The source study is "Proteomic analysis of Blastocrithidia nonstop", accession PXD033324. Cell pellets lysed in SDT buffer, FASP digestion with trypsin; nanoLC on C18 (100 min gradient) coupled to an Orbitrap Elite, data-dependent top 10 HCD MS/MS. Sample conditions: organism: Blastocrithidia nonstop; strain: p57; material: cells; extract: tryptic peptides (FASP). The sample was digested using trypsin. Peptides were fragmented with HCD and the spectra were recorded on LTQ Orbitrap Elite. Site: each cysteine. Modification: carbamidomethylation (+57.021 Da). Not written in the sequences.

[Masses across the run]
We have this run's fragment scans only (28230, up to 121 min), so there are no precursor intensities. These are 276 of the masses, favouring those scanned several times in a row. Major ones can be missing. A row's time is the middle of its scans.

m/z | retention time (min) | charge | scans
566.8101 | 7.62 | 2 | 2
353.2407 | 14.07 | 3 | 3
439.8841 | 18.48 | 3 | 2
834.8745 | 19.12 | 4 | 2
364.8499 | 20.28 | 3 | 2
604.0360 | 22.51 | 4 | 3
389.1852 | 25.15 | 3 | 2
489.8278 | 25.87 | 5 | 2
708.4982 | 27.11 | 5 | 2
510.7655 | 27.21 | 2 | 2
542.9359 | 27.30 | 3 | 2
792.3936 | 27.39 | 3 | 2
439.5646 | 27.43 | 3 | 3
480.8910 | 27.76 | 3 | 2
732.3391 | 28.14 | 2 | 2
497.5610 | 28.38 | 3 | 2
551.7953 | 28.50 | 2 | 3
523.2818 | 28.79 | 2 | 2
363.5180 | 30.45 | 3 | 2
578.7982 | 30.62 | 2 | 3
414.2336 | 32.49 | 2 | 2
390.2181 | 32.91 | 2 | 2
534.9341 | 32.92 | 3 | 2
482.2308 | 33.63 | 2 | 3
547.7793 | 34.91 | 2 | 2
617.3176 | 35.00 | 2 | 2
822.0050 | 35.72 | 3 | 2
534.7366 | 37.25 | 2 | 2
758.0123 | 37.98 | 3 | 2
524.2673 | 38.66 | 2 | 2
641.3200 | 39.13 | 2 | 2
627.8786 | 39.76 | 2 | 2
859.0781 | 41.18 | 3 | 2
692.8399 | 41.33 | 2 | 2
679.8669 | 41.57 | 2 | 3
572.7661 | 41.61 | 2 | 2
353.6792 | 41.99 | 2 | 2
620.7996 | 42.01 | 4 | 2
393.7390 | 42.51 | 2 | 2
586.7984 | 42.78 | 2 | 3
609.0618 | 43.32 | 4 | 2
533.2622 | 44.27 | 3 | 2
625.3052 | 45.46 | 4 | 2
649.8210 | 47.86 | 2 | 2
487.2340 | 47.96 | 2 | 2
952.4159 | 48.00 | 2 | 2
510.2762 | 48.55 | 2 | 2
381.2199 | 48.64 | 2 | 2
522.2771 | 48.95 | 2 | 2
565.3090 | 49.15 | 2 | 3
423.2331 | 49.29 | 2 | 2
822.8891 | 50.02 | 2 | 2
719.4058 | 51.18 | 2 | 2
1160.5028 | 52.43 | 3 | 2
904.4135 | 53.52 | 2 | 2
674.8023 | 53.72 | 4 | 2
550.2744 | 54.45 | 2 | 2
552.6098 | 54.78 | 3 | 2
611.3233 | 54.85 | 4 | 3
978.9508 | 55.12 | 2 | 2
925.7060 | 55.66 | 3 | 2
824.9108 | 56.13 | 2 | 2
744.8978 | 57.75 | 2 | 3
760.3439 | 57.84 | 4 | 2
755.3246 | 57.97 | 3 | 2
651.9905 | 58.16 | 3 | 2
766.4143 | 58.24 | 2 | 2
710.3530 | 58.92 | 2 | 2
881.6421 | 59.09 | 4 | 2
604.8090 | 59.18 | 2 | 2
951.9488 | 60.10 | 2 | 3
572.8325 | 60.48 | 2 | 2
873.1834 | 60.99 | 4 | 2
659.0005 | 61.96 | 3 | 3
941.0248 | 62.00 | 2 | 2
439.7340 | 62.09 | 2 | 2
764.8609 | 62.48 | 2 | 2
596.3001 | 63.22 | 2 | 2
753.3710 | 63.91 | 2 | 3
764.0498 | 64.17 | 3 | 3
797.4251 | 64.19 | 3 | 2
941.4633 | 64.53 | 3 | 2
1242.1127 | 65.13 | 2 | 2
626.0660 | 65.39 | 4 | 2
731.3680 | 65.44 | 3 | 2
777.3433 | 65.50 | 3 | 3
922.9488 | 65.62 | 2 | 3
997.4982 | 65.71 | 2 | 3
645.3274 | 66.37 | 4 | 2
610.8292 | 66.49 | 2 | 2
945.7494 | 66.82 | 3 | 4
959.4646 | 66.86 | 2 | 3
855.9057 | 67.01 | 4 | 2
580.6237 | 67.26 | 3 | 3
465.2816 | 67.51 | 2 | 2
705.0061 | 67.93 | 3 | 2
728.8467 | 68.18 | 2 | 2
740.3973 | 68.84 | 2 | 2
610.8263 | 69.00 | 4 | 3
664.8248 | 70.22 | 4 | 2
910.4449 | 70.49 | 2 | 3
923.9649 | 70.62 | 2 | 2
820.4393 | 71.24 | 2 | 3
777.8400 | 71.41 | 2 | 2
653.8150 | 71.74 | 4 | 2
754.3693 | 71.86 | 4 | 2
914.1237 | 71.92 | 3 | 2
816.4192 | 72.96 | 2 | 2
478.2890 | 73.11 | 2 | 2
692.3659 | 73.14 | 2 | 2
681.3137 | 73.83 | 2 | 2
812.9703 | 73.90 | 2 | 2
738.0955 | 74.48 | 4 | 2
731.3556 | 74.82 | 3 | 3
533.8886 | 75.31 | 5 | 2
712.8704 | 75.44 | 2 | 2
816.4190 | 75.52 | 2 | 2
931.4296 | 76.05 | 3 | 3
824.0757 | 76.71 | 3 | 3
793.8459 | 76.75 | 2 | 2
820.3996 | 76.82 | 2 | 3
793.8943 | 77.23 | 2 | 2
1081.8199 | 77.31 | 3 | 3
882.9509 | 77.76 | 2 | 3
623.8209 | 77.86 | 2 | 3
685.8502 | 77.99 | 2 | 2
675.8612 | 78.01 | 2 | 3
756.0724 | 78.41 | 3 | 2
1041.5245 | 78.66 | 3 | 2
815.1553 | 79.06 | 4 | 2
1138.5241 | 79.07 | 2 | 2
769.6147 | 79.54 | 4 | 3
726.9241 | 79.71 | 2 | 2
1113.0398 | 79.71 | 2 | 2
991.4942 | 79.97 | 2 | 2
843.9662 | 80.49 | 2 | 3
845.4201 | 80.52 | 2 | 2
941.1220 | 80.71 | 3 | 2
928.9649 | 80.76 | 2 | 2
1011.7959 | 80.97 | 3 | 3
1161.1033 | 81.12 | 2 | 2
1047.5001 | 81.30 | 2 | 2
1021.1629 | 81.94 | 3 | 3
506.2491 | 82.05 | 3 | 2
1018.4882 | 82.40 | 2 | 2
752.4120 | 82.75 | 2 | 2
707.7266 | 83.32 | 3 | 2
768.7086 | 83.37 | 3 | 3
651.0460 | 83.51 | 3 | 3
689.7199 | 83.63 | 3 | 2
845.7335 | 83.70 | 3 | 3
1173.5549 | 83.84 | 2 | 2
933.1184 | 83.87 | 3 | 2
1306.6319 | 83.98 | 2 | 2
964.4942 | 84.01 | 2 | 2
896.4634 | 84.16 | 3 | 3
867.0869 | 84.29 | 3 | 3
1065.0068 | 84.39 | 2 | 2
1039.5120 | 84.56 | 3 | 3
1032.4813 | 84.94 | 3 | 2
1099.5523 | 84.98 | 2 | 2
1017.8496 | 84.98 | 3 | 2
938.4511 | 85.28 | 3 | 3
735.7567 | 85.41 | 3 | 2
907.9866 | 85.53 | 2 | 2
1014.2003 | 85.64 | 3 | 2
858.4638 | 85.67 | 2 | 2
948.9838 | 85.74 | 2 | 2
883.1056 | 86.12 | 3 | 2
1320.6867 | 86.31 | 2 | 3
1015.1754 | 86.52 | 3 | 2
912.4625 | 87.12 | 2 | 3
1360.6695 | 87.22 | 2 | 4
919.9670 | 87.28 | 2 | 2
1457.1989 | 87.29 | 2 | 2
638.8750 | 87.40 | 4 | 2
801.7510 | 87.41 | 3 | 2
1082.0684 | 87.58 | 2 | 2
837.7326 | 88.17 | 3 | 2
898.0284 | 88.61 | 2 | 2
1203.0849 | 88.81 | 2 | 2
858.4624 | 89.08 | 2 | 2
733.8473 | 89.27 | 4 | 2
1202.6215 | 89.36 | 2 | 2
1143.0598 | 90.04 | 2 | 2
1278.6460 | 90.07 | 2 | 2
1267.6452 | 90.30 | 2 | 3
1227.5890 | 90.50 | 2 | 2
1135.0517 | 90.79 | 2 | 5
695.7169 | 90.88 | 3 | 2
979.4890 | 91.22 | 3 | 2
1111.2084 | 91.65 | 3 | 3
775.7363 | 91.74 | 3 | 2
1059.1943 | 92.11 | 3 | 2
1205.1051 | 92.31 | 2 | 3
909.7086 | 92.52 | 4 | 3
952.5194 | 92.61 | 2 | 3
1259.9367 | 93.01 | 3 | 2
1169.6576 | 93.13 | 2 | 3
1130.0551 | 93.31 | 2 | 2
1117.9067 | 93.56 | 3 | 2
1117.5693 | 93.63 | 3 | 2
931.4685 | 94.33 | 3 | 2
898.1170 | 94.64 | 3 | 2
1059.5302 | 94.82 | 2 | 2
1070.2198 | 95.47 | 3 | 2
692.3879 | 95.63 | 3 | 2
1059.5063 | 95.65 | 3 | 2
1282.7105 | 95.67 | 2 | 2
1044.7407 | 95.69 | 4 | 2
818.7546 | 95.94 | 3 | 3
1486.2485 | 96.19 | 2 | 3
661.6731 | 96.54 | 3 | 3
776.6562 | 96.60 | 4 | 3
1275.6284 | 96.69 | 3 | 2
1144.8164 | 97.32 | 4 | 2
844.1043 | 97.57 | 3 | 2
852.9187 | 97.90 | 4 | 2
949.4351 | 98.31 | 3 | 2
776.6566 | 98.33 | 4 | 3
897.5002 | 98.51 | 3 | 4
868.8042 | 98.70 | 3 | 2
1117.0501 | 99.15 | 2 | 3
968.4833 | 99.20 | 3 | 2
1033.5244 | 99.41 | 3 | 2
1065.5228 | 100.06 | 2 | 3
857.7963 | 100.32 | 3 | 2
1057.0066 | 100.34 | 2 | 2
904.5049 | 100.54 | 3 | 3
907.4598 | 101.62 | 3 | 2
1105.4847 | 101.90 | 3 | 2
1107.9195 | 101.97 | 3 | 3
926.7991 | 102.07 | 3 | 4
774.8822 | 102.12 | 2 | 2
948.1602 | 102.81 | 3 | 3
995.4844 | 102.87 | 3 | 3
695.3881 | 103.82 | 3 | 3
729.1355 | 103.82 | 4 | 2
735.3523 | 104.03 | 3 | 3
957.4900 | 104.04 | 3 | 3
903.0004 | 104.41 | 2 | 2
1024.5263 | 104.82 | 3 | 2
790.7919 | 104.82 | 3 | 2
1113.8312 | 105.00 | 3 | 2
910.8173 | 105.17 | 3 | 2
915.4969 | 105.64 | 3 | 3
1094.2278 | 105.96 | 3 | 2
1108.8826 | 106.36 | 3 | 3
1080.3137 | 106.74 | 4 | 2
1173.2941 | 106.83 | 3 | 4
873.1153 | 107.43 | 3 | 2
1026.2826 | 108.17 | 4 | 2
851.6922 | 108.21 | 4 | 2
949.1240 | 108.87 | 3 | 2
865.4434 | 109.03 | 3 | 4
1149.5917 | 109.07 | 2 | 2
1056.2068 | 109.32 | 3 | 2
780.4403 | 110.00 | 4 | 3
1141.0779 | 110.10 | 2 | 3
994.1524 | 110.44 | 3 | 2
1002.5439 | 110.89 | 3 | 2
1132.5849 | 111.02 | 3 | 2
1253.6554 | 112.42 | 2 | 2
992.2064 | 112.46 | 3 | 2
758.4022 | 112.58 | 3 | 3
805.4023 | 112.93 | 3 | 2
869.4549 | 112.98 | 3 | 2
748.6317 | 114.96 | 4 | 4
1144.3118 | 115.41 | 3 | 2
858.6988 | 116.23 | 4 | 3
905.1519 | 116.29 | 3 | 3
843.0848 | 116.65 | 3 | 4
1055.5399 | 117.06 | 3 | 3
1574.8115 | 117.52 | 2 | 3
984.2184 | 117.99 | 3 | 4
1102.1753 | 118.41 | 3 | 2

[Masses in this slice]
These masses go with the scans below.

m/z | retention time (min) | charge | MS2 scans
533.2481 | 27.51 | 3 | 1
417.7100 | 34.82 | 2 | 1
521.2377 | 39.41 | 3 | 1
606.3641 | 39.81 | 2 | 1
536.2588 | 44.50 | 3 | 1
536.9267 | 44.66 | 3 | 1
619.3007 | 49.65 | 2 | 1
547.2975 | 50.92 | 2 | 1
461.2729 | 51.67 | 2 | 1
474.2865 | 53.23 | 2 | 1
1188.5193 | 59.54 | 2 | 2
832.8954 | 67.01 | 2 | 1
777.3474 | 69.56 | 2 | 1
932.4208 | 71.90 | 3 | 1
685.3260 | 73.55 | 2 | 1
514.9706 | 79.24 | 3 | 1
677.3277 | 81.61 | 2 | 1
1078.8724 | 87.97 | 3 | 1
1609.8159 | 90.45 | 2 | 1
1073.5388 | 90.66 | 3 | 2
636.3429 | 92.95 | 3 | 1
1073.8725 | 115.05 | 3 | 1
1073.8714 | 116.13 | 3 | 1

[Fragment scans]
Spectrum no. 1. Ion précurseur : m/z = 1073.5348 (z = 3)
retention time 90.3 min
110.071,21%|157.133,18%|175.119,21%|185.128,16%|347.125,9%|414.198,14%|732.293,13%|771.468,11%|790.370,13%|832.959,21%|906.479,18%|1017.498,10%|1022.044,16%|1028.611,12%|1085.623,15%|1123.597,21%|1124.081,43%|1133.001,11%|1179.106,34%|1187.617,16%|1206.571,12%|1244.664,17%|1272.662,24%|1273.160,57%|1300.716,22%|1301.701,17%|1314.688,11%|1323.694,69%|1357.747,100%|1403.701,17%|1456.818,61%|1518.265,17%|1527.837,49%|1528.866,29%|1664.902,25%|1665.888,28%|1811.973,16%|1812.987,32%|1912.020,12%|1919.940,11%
Sequence: LADNCTGLQGFMVFHAVGGGTGSGLGALLLER
Assignment confidence: 0.99
Close rivals: -
Fragment matches: imm(H) (110.071), a2 (157.133), y1 (175.119), b2 (185.128), b4 (414.198), b7 (732.293), y7 (771.468), y18 2+ (832.959), y19 2+ (906.479), y10 (1028.611), y11 (1085.623), y23 2+ (1123.597), y24-NH3 2+ (1179.106), y24 2+ (1187.617), y26 2+ (1272.662), y26 2+ 13C (1273.160), y14 (1300.716), y27-NH3 2+ (1314.688), y15 (1357.747), y16 (1456.818), y17 (1527.837), y18 (1664.902), y19 (1811.973), y19 13C (1812.987)

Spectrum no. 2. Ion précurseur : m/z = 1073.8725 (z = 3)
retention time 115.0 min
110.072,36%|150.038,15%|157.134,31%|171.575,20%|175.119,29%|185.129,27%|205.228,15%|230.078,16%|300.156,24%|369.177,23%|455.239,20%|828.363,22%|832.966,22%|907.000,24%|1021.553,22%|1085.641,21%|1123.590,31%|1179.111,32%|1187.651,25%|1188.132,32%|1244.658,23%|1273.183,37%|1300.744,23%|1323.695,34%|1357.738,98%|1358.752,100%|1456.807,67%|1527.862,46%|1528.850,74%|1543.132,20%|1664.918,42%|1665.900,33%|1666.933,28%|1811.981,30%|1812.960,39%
Relative to scan 1, the neutral mass is about 1.01 Da heavier. The peaks in common include scan 1's y14, y15, y16, y17, y18, y18 2+, y19 and y23 2+. Moved by the same mass, divided by the ion's charge: scan 1's y24 2+ to 1188.132, y26 2+ to 1273.183.
Sequence: LADNCTGLQ[+0.9840]GFMVFHAVGGGTGSGLGALLLER
Assignment confidence: 0.90
Close rivals: -
Fragment matches: imm(H) (110.072), a2 (157.134), y1 (175.119), b2 (185.129), int. DN (230.078), b3 (300.156), b8-NH3 (828.363), y18 2+ (832.966), y21 2+ (1021.553), y11 (1085.641), y23 2+ (1123.590), y24-H2O 2+ (1179.111), y24 2+ (1188.132), y25 2+ (1244.658), y26 2+ (1273.183), y14 (1300.744), y27 2+ (1323.695), y15 (1357.738), y15 13C (1358.752), y16 (1456.807), y17 (1527.862), y18 (1664.918), y19 (1811.981)

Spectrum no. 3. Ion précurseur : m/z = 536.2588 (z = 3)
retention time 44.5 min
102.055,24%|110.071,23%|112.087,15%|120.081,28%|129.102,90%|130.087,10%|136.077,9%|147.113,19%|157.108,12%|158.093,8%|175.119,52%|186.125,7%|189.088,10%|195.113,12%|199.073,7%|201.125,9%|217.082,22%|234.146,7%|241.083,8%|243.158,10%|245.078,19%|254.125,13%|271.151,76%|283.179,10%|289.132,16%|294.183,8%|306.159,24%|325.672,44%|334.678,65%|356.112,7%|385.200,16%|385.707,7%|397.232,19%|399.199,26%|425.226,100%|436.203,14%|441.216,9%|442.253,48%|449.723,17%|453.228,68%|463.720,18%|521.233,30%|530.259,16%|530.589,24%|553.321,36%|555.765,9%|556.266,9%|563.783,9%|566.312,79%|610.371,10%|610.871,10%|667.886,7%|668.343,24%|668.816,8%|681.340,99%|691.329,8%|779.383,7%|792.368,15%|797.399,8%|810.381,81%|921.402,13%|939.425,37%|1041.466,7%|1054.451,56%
Sequence: RNPGKDEEDLFMR
Assignment confidence: 0.99
Close rivals: -
Fragment matches: imm(E) (102.055), imm(R-NH3) (112.087), imm(F) (120.081), y1-H2O (157.108), y1-NH3 (158.093), y1 (175.119), int. GK (186.125), int. DE-CO (217.082), a2 (243.158), int. DE (245.078), b2-NH3 (254.125), b2 (271.151), int. PGK (283.179), y2-NH3 (289.132), y2 (306.159), b6-H2O 2+ (325.672), b6 2+ (334.678), a4 (397.232), b7 2+ (399.199), b4 (425.226), y3-NH3 (436.203), y3 (453.228), b8 2+ (463.720), b9 2+ (521.233), p-H2O 3+ (530.259), p-NH3 3+ (530.589), b5 (553.321), y4 (566.312), b6 (668.343), y11 2+ (668.816), y5 (681.340), b7-H2O (779.383), y6-H2O (792.368), y6 (810.381), y7 (939.425), b9 (1041.466), y8 (1054.451)

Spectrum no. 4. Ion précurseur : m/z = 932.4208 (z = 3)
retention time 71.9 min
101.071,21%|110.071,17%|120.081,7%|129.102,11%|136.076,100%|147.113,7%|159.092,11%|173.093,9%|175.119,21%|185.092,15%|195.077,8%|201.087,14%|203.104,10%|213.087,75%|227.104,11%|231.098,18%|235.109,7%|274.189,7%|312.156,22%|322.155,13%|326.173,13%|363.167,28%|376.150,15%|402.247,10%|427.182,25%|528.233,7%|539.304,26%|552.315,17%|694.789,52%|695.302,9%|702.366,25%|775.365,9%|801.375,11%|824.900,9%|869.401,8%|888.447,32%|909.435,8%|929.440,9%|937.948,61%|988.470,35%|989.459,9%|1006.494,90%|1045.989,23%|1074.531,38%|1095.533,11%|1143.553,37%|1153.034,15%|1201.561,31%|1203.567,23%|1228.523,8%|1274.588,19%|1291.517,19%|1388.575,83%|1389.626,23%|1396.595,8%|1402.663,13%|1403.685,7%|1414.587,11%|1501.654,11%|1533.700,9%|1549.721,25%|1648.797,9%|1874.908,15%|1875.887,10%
Sequence: ETYPDVDTPEVFQMHPNQDITYR
Assignment confidence: 0.99
Close rivals: -
Fragment matches: imm(Q) (101.071), imm(H) (110.071), imm(F) (120.081), imm(Y) (136.076), y1 (175.119), a2 (203.104), b2-H2O (213.087), int. PE (227.104), b2 (231.098), int. PDV (312.156), int. PEV (326.173), b3-H2O (376.150), int. PDVD (427.182), int. PDVDT (528.233), y4 (552.315), y12 2+ (775.365), y20 3+ (801.375), y13 2+ (824.900), y7 (909.435), y15-NH3 2+ (929.440), y15 2+ (937.948), y16 2+ (988.470), y8-NH3 (989.459), y8 (1006.494), y17 2+ (1045.989), y18 2+ (1095.533), y9 (1143.553), y19 2+ (1153.034), y20 2+ (1201.561), b11-H2O (1228.523), y10 (1274.588), y11 (1402.663), y12 (1549.721), y13 (1648.797), y15 (1874.908)

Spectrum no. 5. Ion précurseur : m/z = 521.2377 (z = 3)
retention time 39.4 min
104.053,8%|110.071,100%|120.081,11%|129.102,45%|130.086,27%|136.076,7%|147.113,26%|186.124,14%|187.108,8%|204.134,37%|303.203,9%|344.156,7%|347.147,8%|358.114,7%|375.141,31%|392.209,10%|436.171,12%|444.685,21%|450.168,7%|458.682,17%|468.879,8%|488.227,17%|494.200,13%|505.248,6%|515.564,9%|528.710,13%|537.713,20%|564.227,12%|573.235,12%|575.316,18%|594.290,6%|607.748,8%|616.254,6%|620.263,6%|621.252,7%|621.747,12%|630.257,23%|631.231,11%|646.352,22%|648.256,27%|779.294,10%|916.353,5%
Sequence: no peptide assigned

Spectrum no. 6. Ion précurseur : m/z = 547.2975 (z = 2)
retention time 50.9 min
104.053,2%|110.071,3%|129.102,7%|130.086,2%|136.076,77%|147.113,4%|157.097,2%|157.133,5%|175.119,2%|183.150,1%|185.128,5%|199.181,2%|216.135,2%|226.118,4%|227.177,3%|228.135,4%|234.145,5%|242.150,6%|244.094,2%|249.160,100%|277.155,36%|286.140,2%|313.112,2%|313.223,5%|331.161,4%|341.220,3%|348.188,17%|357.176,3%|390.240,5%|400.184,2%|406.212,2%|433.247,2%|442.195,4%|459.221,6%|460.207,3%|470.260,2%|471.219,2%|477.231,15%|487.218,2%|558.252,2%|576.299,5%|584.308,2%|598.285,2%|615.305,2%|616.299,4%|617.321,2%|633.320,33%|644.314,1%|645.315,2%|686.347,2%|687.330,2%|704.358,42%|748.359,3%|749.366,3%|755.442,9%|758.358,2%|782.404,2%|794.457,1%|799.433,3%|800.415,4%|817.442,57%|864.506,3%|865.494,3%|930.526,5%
Sequence: YILENLNSK
Assignment confidence: 0.98
Close rivals: -
Fragment matches: y1-H2O (129.102), y1-NH3 (130.086), imm(Y) (136.076), y1 (147.113), int. IL-CO (199.181), y2-H2O (216.135), int. IL (227.177), int. NL (228.135), y2 (234.145), int. EN (244.094), a2 (249.160), b2 (277.155), y3-NH3 (331.161), y3 (348.188), int. LEN (357.176), b3 (390.240), int. ILEN (470.260), int. ENLN (471.219), b5-NH3 (616.299), b5 (633.320), y6-H2O (686.347), y6-NH3 (687.330), y6 (704.358), y7-H2O (799.433), y7-NH3 (800.415), y7 (817.442), y8 (930.526)

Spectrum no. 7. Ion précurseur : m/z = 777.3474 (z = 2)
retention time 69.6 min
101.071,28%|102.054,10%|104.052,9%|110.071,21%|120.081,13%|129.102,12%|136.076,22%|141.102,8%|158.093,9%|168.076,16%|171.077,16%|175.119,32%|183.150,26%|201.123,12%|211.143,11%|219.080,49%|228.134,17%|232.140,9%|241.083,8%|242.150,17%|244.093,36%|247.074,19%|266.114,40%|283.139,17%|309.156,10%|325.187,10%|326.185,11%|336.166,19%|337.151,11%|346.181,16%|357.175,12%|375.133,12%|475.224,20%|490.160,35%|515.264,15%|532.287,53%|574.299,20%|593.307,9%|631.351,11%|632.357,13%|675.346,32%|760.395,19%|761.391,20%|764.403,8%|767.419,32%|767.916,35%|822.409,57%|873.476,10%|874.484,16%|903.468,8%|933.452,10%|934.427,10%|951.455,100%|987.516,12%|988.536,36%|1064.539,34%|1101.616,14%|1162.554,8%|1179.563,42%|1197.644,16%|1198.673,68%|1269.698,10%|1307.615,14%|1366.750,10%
Sequence: DMQDIEFTVQDGR
Assignment confidence: 0.50
Close rivals: DMQDLEFTVQDGR - 0.50
I/L variants: identical fragment masses.
Fragment matches (top candidate): imm(Q) (101.071), imm(E) (102.054), imm(M) (104.052), imm(F) (120.081), y1-NH3 (158.093), y1 (175.119), a2 (219.080), y2 (232.140), b2 (247.074), int. QDI (357.175), b3 (375.133), y4 (475.224), b4 (490.160), y5 (574.299), y6 (675.346), y7 (822.409), y8-H2O (933.452), y8-NH3 (934.427), y8 (951.455), y9 (1064.539), y10 (1179.563), y11 (1307.615)

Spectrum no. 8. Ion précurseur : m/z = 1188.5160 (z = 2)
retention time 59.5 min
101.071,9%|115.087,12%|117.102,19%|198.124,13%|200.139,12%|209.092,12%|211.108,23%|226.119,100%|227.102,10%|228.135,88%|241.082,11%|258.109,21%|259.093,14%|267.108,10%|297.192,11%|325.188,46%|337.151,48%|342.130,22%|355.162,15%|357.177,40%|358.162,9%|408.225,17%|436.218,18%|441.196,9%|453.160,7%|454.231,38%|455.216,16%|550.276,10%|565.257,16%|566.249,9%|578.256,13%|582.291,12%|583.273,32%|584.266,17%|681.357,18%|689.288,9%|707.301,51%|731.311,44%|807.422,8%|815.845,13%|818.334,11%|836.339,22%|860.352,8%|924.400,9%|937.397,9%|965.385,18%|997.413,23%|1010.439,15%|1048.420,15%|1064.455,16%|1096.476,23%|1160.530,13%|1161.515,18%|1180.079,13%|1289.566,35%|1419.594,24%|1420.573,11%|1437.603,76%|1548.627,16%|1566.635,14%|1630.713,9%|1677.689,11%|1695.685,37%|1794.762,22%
Sequence: no confident match

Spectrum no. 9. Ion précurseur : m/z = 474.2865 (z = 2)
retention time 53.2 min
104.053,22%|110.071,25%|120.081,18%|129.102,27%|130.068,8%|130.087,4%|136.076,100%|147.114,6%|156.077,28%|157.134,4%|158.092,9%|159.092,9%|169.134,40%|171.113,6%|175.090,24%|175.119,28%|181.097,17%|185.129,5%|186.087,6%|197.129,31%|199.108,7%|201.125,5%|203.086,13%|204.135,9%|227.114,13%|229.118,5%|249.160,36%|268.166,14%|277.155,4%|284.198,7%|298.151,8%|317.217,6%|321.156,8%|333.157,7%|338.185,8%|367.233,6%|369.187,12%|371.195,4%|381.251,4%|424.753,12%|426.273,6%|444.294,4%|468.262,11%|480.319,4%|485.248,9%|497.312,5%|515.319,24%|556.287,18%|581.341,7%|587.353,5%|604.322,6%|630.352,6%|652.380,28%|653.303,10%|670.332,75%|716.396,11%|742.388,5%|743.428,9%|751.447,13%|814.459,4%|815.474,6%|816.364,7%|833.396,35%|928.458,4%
Sequence: VPVAIVAAAH
Assignment confidence: 0.99
Close rivals: -
Fragment matches: imm(H) (110.071), y1 (156.077), a2 (169.134), b2 (197.129), y2 (227.114), int. PVA (268.166), int. VAI (284.198), y3 (298.151), b4 (367.233), y4 (369.187), int. PVAI (381.251), y9 2+ (424.753), y5 (468.262), b5 (480.319), y6 (581.341), y7 (652.380), y8 (751.447)

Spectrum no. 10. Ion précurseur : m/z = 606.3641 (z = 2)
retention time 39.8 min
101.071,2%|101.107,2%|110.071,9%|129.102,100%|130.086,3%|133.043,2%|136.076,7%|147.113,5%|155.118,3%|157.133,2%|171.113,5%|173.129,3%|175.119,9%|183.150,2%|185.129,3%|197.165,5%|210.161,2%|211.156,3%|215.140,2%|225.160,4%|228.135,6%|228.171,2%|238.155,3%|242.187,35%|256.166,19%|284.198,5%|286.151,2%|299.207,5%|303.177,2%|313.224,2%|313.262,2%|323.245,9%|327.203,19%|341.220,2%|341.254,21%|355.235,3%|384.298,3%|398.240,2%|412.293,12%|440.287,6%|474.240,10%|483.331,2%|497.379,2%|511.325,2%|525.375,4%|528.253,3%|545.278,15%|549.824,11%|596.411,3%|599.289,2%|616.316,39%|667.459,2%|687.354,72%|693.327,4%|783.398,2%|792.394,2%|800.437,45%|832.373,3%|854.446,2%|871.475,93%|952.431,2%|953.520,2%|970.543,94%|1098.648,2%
Sequence: LKVALAAAGNQR
Assignment confidence: 0.99
Close rivals: -
Fragment matches: imm(Q) (101.071), imm(K) (101.107), int. AL-CO (157.133), int. VA (171.113), y1 (175.119), int. AL (185.129), b2-NH3 (225.160), int. KV (228.171), b2 (242.187), int. ALA (256.166), int. VAL (284.198), y2-NH3 (286.151), int. KVA (299.207), y2 (303.177), a3 (313.262), b3-H2O (323.245), int. ALAA (327.203), b3 (341.254), int. VALA (355.235), a4 (384.298), b4 (412.293), y4 (474.240), a5 (497.379), b5 (525.375), y5-NH3 (528.253), y5 (545.278), y11 2+ (549.824), b6 (596.411), y6-NH3 (599.289), y6 (616.316), y7 (687.354), y8 (800.437), y9-NH3 (854.446), y9 (871.475), y10-NH3 (953.520), y10 (970.543), y11 (1098.648)

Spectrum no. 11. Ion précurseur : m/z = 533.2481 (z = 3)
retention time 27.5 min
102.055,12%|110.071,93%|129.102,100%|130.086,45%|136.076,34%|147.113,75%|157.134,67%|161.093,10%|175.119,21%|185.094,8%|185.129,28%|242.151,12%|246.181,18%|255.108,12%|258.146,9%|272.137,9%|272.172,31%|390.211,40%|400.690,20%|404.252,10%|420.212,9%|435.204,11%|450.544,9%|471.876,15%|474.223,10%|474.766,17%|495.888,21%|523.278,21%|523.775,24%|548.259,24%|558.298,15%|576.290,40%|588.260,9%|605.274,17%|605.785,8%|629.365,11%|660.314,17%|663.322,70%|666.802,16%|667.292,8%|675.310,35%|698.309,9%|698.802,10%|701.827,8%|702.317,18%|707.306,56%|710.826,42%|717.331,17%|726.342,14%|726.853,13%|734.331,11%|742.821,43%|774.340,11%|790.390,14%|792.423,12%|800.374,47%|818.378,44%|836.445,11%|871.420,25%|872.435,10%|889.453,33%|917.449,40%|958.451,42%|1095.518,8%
Sequence: LSGMNHSAHSWGTGR
Assignment confidence: 0.99
Close rivals: -
Fragment matches: imm(H) (110.071), y1 (175.119), b3 (258.146), y4 (390.211), y7 2+ (400.690), y10 2+ (548.259), y5 (576.290), y11 2+ (605.274), y6 (663.322), y14 2+ (742.821), y7 (800.374), y8 (871.420), y9 (958.451), y10 (1095.518)

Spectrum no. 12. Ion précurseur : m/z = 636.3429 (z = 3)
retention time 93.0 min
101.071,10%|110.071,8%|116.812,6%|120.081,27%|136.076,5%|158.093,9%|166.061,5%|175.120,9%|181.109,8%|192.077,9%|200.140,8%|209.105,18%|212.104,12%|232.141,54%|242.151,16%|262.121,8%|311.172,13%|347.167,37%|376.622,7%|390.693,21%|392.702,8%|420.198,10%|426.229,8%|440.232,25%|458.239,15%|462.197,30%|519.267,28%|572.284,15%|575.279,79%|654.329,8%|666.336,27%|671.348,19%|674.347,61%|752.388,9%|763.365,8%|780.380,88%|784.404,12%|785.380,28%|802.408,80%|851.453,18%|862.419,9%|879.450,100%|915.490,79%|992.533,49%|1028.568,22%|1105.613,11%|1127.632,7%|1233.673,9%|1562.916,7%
Sequence: AHPNVFNVLLQVLDDGR
Assignment confidence: 0.99
Close rivals: -
Fragment matches: imm(Q) (101.071), imm(H) (110.071), imm(F) (120.081), y1-NH3 (158.093), y1 (175.120), a2 (181.109), b2 (209.105), int. PN (212.104), y2 (232.141), int. LQ (242.151), int. FN (262.121), int. PNV (311.172), y3 (347.167), b7 2+ (390.693), y7-H2O 2+ (392.702), b4 (420.198), b8 2+ (440.232), int. PNVF (458.239), y4 (462.197), b5 (519.267), int. PNVFN (572.284), y5 (575.279), b6 (666.336), int. PNVFNV (671.348), y6 (674.347), a7 (752.388), b7 (780.380), y7-H2O (784.404), y7-NH3 (785.380), y7 (802.408), a8 (851.453), b8-NH3 (862.419), b8 (879.450), y8 (915.490), b9 (992.533), y9 (1028.568), b10 (1105.613), y10 (1127.632), b11 (1233.673)

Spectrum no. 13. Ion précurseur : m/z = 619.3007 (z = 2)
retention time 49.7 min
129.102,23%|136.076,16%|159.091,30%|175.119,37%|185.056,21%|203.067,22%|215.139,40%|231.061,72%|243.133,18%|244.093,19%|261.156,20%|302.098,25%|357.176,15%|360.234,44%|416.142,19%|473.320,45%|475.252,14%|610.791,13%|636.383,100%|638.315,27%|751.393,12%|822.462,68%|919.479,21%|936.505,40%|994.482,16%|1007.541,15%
Sequence: DDANWYIGKR
Assignment confidence: 0.99
Close rivals: -
Fragment matches: imm(Y) (136.076), imm(W) (159.091), y1 (175.119), a2 (203.067), b2 (231.061), b3 (302.098), y3 (360.234), b4 (416.142), y4 (473.320), p-NH3 2+ (610.791), y5 (636.383), y6 (822.462), y7-NH3 (919.479), y7 (936.505), y8 (1007.541)

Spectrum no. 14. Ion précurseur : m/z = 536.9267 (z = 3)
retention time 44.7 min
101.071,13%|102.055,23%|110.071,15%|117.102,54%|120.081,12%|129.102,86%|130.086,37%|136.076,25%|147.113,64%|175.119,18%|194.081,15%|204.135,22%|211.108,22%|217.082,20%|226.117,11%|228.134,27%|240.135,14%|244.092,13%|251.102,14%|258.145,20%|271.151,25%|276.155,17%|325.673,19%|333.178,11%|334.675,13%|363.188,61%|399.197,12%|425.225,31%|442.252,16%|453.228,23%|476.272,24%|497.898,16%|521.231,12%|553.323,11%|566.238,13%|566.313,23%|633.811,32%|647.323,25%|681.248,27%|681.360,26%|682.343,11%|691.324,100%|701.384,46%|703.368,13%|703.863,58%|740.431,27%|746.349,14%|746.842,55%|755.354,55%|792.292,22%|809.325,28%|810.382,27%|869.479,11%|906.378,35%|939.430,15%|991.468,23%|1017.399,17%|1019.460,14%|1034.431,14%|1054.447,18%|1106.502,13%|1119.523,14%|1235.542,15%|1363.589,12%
Sequence: RNPGKDEEDLFMR isolated at M+2
Assignment confidence: 0.99
Close rivals: -
Fragment matches: imm(E) (102.055), imm(F) (120.081), y1 (175.119), b2 (271.151), b6-H2O 2+ (325.673), b6 2+ (334.675), b7 2+ (399.197), b4 (425.225), y3 (453.228), b9 2+ (521.231), b5 (553.323), y4 (566.313), y6 (810.382), y7 (939.430), y8 (1054.447)

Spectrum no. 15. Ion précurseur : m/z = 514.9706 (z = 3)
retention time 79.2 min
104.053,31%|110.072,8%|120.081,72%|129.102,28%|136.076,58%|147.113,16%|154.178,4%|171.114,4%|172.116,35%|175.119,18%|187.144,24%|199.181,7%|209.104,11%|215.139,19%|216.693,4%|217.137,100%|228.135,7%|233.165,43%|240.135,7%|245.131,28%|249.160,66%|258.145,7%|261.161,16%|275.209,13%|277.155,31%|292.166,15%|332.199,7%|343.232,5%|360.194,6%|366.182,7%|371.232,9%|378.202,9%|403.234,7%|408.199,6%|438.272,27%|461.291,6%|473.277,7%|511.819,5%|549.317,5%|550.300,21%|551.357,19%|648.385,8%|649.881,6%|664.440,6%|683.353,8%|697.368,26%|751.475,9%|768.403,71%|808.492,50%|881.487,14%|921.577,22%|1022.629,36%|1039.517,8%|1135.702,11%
Sequence: MLYLTLGSLIYKK
Assignment confidence: 0.99
Close rivals: -
Fragment matches: imm(M) (104.053), y1-H2O (129.102), imm(Y) (136.076), y1 (147.113), int. LG (171.114), int. LT-CO (187.144), int. LT (215.139), a2 (217.137), int. LGS-H2O (240.135), b2 (245.131), int. LY-CO (249.160), int. LGS (258.145), y2 (275.209), int. LY (277.155), int. YK (292.166), int. YLT-H2O (360.194), int. LGSL (371.232), int. YLT (378.202), b3 (408.199), y3 (438.272), y8 2+ (461.291), y9 2+ (511.819), y4 (551.357), y11 2+ (649.881), y5 (664.440), y6 (751.475), y7 (808.492), y8 (921.577), y9 (1022.629), y10 (1135.702)

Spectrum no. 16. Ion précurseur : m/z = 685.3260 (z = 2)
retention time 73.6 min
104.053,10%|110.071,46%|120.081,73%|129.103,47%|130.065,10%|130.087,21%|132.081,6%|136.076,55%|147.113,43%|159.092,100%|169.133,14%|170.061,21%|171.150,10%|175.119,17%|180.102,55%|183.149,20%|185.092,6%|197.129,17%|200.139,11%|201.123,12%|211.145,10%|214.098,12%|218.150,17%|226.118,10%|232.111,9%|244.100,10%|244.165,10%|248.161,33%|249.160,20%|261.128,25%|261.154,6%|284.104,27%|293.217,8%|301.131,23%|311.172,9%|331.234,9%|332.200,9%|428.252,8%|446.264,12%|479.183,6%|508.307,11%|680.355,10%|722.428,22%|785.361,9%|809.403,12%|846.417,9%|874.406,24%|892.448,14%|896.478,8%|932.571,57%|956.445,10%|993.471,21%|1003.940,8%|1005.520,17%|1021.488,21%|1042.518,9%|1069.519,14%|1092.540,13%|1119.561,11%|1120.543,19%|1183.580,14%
Sequence: WNLM[+15.9949]EAYDLAK
Assignment confidence: 0.99
Close rivals: -
Fragment matches: imm(M) (104.053), y1-H2O (129.103), y1-NH3 (130.087), imm(Y) (136.076), y1 (147.113), imm(W) (159.092), y2-H2O (200.139), y2-NH3 (201.123), y2 (218.150), b2-NH3 (284.104), b2 (301.131), y3 (331.234), y4-H2O (428.252), y4 (446.264), y6 (680.355), y7 (809.403), y8-CH4SO (892.448), y8 (956.445), y9-CH4SO (1005.520), y9 (1069.519), y10 (1183.580)

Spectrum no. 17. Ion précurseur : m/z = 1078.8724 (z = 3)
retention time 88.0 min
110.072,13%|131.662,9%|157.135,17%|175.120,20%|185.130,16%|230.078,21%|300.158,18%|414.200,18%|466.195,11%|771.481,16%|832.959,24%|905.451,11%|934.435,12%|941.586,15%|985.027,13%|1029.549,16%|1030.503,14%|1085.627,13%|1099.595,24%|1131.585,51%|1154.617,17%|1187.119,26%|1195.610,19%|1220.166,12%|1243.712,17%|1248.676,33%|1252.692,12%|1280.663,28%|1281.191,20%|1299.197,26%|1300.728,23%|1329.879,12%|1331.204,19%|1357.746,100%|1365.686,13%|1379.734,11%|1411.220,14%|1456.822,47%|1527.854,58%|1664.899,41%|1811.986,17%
Compared with scan 1, this peptide measures about 16.01 Da heavier. Shared peaks include scan 1's y11, y14, y15, y16, y17, y18, y18 2+ and y19. Shifted by that mass, divided by the ion's charge: that scan's y23 2+ to 1131.585, y24 2+ to 1195.610, y26 2+ to 1280.663.
Sequence: LADNCTGLQGFM[+15.9949]VFHAVGGGTGSGLGALLLER
Assignment confidence: 0.99
Close rivals: -
Fragment matches: imm(H) (110.072), a2 (157.135), y1 (175.120), b2 (185.130), int. DN (230.078), b3 (300.158), b4 (414.200), y7 (771.481), y18 2+ (832.959), y9 (941.586), y21 2+ (1029.549), y11 (1085.627), y23-CH4SO 2+ (1099.595), y23 2+ (1131.585), y24-NH3 2+ (1187.119), y24 2+ (1195.610), y13 (1243.712), y26-CH4SO 2+ (1248.676), y26 2+ (1280.663), y27-CH4SO 2+ (1299.197), y14 (1300.728), y27 2+ (1331.204), y15 (1357.746), y28 2+ (1411.220), y16 (1456.822), y17 (1527.854), y18 (1664.899), y19 (1811.986)

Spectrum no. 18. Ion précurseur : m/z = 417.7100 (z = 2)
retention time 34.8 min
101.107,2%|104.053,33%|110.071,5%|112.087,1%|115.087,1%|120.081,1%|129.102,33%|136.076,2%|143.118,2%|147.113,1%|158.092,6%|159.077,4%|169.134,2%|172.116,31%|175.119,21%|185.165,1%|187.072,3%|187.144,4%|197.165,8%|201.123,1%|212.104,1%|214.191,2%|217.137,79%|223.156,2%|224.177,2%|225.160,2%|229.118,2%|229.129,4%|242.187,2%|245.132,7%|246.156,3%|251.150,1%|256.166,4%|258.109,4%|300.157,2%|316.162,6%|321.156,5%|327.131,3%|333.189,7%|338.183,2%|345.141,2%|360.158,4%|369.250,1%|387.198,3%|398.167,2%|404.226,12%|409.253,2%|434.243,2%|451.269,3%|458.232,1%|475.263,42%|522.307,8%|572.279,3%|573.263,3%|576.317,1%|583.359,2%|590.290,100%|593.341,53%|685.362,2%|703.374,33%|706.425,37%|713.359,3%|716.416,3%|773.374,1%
Sequence: MLDAASAR
Assignment confidence: 0.99
Close rivals: -
Fragment matches: imm(M) (104.053), imm(R-NH3) (112.087), y1-NH3 (158.092), int. AS (159.077), y1 (175.119), int. DA (187.072), int. LD-CO (201.123), a2 (217.137), int. LD (229.118), y2-NH3 (229.129), b2 (245.132), y2 (246.156), int. DAA (258.109), int. LDA (300.157), y3-NH3 (316.162), y3 (333.189), int. DAAS (345.141), b3 (360.158), y4-NH3 (387.198), y4 (404.226), y5-NH3 (458.232), y5 (475.263), y6-H2O (572.279), y6-NH3 (573.263), y6 (590.290), y7-H2O (685.362), y7 (703.374)

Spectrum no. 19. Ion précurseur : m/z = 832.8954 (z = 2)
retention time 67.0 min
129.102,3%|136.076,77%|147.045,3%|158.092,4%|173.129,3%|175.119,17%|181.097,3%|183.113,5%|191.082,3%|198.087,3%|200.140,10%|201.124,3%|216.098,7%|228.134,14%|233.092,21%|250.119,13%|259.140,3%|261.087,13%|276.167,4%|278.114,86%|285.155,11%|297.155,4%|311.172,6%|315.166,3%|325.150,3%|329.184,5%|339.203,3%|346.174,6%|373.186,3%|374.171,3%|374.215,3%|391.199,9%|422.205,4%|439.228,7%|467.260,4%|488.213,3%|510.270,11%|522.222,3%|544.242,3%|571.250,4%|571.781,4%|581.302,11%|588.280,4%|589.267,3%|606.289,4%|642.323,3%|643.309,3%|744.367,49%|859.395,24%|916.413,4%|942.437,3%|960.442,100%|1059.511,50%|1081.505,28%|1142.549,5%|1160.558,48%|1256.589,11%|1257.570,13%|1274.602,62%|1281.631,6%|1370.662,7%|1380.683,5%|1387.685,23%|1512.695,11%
Sequence: YNLNTVTDYAAYTR
Assignment confidence: 0.99
Close rivals: -
Fragment matches: imm(Y) (136.076), y1-NH3 (158.092), int. TV-CO (173.129), y1 (175.119), int. TV-H2O (183.113), int. NT-H2O (198.087), int. NL-CO (200.140), int. TV (201.124), int. NT (216.098), int. NL (228.134), a2 (250.119), y2-NH3 (259.140), b2-NH3 (261.087), y2 (276.167), b2 (278.114), int. NTV-H2O (297.155), int. LNT-H2O (311.172), int. NTV (315.166), int. LNT (329.184), b3-H2O (373.186), b3-NH3 (374.171), b3 (391.199), y3-NH3 (422.205), y3 (439.228), b4-NH3 (488.213), y4 (510.270), y10-H2O 2+ (571.781), y5 (581.302), b5-H2O (588.280), b5-NH3 (589.267), b5 (606.289), y6 (744.367), y7 (859.395), y8-H2O (942.437), y8 (960.442), y9 (1059.511), y10-H2O (1142.549), y10 (1160.558), y11-H2O (1256.589), y11-NH3 (1257.570), y11 (1274.602), y12-NH3 (1370.662), y12 (1387.685)
Likely co-fragmented peptide: NAVVTVPAYFNDAQR (2+, m/z 832.92): b3 (285.155), y3 (374.215), y9 (1081.505), y11 (1281.631), y12 (1380.683)

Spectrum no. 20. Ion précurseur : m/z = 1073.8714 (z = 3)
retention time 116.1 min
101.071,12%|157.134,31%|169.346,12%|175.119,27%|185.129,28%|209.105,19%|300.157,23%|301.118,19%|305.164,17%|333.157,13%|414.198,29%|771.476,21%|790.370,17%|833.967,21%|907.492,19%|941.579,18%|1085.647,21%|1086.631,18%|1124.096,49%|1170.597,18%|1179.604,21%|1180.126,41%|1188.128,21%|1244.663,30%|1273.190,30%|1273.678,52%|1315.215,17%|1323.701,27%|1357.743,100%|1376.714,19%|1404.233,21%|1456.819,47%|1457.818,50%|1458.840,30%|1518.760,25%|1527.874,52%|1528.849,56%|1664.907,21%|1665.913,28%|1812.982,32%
Sequence: no peptide assigned

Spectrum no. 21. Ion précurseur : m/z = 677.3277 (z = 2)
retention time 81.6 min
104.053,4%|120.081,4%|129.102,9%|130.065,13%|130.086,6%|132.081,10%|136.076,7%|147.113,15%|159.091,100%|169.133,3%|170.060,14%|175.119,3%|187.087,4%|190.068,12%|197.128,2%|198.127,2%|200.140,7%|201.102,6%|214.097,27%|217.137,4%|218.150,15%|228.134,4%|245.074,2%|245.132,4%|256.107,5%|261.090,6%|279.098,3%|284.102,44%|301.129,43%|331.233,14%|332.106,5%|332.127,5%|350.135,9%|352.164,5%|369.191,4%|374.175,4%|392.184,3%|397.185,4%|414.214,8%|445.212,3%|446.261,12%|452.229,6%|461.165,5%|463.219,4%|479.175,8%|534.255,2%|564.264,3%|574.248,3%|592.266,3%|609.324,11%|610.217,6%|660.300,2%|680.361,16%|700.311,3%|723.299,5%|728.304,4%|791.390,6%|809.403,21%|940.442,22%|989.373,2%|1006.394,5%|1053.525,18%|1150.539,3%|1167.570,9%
Compared with scan 16, this peptide measures about 16.00 Da lighter. The peaks in common include that scan's b2, y1, y2, y3, y4, y6 and y7. Shifted by that mass: that scan's y8 to 940.442, y9 to 1053.525, y10 to 1167.570.
Sequence: WNLMEAYDLAK
Assignment confidence: 0.99
Close rivals: -
Fragment matches: imm(M) (104.053), y1-H2O (129.102), y1-NH3 (130.086), imm(Y) (136.076), y1 (147.113), imm(W) (159.091), y2-H2O (200.140), int. LM-CO (217.137), y2 (218.150), int. NL (228.134), int. LM (245.132), int. ME (261.090), int. YD (279.098), b2-NH3 (284.102), b2 (301.129), y3 (331.233), int. MEA (332.127), int. AYD (350.135), int. LME (374.175), int. YDL (392.184), b3-NH3 (397.185), b3 (414.214), int. LMEA (445.212), y4 (446.261), int. AYDL (463.219), int. EAYD (479.175), y5 (609.324), y6 (680.361), b6-NH3 (728.304), y7-H2O (791.390), y7 (809.403), y8 (940.442), b8-NH3 (1006.394), y9 (1053.525), y10-NH3 (1150.539), y10 (1167.570)

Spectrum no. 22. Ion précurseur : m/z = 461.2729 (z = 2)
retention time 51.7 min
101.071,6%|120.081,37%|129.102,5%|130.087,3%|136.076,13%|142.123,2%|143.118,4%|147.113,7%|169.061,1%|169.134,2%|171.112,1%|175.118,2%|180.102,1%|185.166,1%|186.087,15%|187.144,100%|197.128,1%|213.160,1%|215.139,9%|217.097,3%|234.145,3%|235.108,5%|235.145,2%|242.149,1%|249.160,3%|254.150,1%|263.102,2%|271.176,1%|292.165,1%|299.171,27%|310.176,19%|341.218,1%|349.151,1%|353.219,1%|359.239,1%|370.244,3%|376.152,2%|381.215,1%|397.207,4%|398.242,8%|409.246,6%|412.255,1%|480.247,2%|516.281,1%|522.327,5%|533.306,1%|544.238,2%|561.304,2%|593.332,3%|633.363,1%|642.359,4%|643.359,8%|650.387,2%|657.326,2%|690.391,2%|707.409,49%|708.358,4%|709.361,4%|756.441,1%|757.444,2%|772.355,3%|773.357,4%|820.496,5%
Sequence: TLGQLVYK
Assignment confidence: 0.99
Close rivals: -
Fragment matches: imm(Q) (101.071), y1-H2O (129.102), y1-NH3 (130.087), imm(Y) (136.076), int. LG-CO (143.118), y1 (147.113), int. LG (171.112), int. LV-CO (185.166), int. GQ (186.087), a2 (187.144), b2-H2O (197.128), int. LV (213.160), b2 (215.139), int. QL (242.149), b3-H2O (254.150), y2-H2O (292.165), int. LGQ (299.171), y2 (310.176), int. QLV (341.218), int. GQLV (398.242), y3 (409.246), int. LGQL (412.255), y4 (522.327), y5-NH3 (633.363), y5 (650.387), y6 (707.409), y7 (820.496)

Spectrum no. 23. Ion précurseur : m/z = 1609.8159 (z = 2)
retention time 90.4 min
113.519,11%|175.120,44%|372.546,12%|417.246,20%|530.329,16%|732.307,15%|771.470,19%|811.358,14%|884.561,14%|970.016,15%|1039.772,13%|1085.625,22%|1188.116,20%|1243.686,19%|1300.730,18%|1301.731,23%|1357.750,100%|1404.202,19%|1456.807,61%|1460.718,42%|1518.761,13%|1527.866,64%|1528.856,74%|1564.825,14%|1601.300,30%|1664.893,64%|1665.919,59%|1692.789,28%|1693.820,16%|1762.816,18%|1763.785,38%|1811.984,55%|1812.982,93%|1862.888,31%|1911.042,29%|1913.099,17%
Same neutral mass as scan 1, at another charge and at about the same time. Recurring here: that scan's y7, y11, y14, y15, y16, y17, y18 and y19.
Sequence: LADNCTGLQGFMVFHAVGGGTGSGLGALLLER
Assignment confidence: 0.90
Close rivals: -
Fragment matches: y1 (175.120), y3 (417.246), y4 (530.329), b7 (732.307), y7 (771.470), y8 (884.561), y11 (1085.625), y13 (1243.686), y14 (1300.730), y14 13C (1301.731), y15 (1357.750), y16 (1456.807), y17 (1527.866), p-NH3 2+ (1601.300), y18 (1664.893), b16 (1762.816), y19 (1811.984), y19 13C (1812.982), y20 (1911.042)

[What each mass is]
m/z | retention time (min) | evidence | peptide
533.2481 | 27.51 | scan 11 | LSGMNHSAHSWGTGR
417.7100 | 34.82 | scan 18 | MLDAASAR
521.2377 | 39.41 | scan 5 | unlabelled
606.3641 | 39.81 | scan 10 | LKVALAAAGNQR
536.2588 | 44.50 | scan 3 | RNPGKDEEDLFMR
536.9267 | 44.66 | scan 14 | RNPGKDEEDLFMR isolated at M+2
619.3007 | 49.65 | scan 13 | DDANWYIGKR
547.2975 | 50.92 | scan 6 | YILENLNSK
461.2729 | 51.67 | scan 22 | TLGQLVYK
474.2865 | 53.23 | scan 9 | VPVAIVAAAH
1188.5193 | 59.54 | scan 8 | unlabelled
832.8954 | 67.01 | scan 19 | YNLNTVTDYAAYTR
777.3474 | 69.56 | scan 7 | DMQDIEFTVQDGR (I or L uncertain)
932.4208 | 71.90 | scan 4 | ETYPDVDTPEVFQMHPNQDITYR
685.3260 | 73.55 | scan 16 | WNLM[+15.9949]EAYDLAK
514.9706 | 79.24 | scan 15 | MLYLTLGSLIYKK
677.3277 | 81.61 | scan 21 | WNLMEAYDLAK
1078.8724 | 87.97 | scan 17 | LADNCTGLQGFM[+15.9949]VFHAVGGGTGSGLGALLLER
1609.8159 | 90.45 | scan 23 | LADNCTGLQGFMVFHAVGGGTGSGLGALLLER
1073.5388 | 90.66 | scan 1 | LADNCTGLQGFMVFHAVGGGTGSGLGALLLER
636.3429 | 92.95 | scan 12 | AHPNVFNVLLQVLDDGR
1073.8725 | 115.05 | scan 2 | LADNCTGLQ[+0.9840]GFMVFHAVGGGTGSGLGALLLER
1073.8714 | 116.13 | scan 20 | unlabelled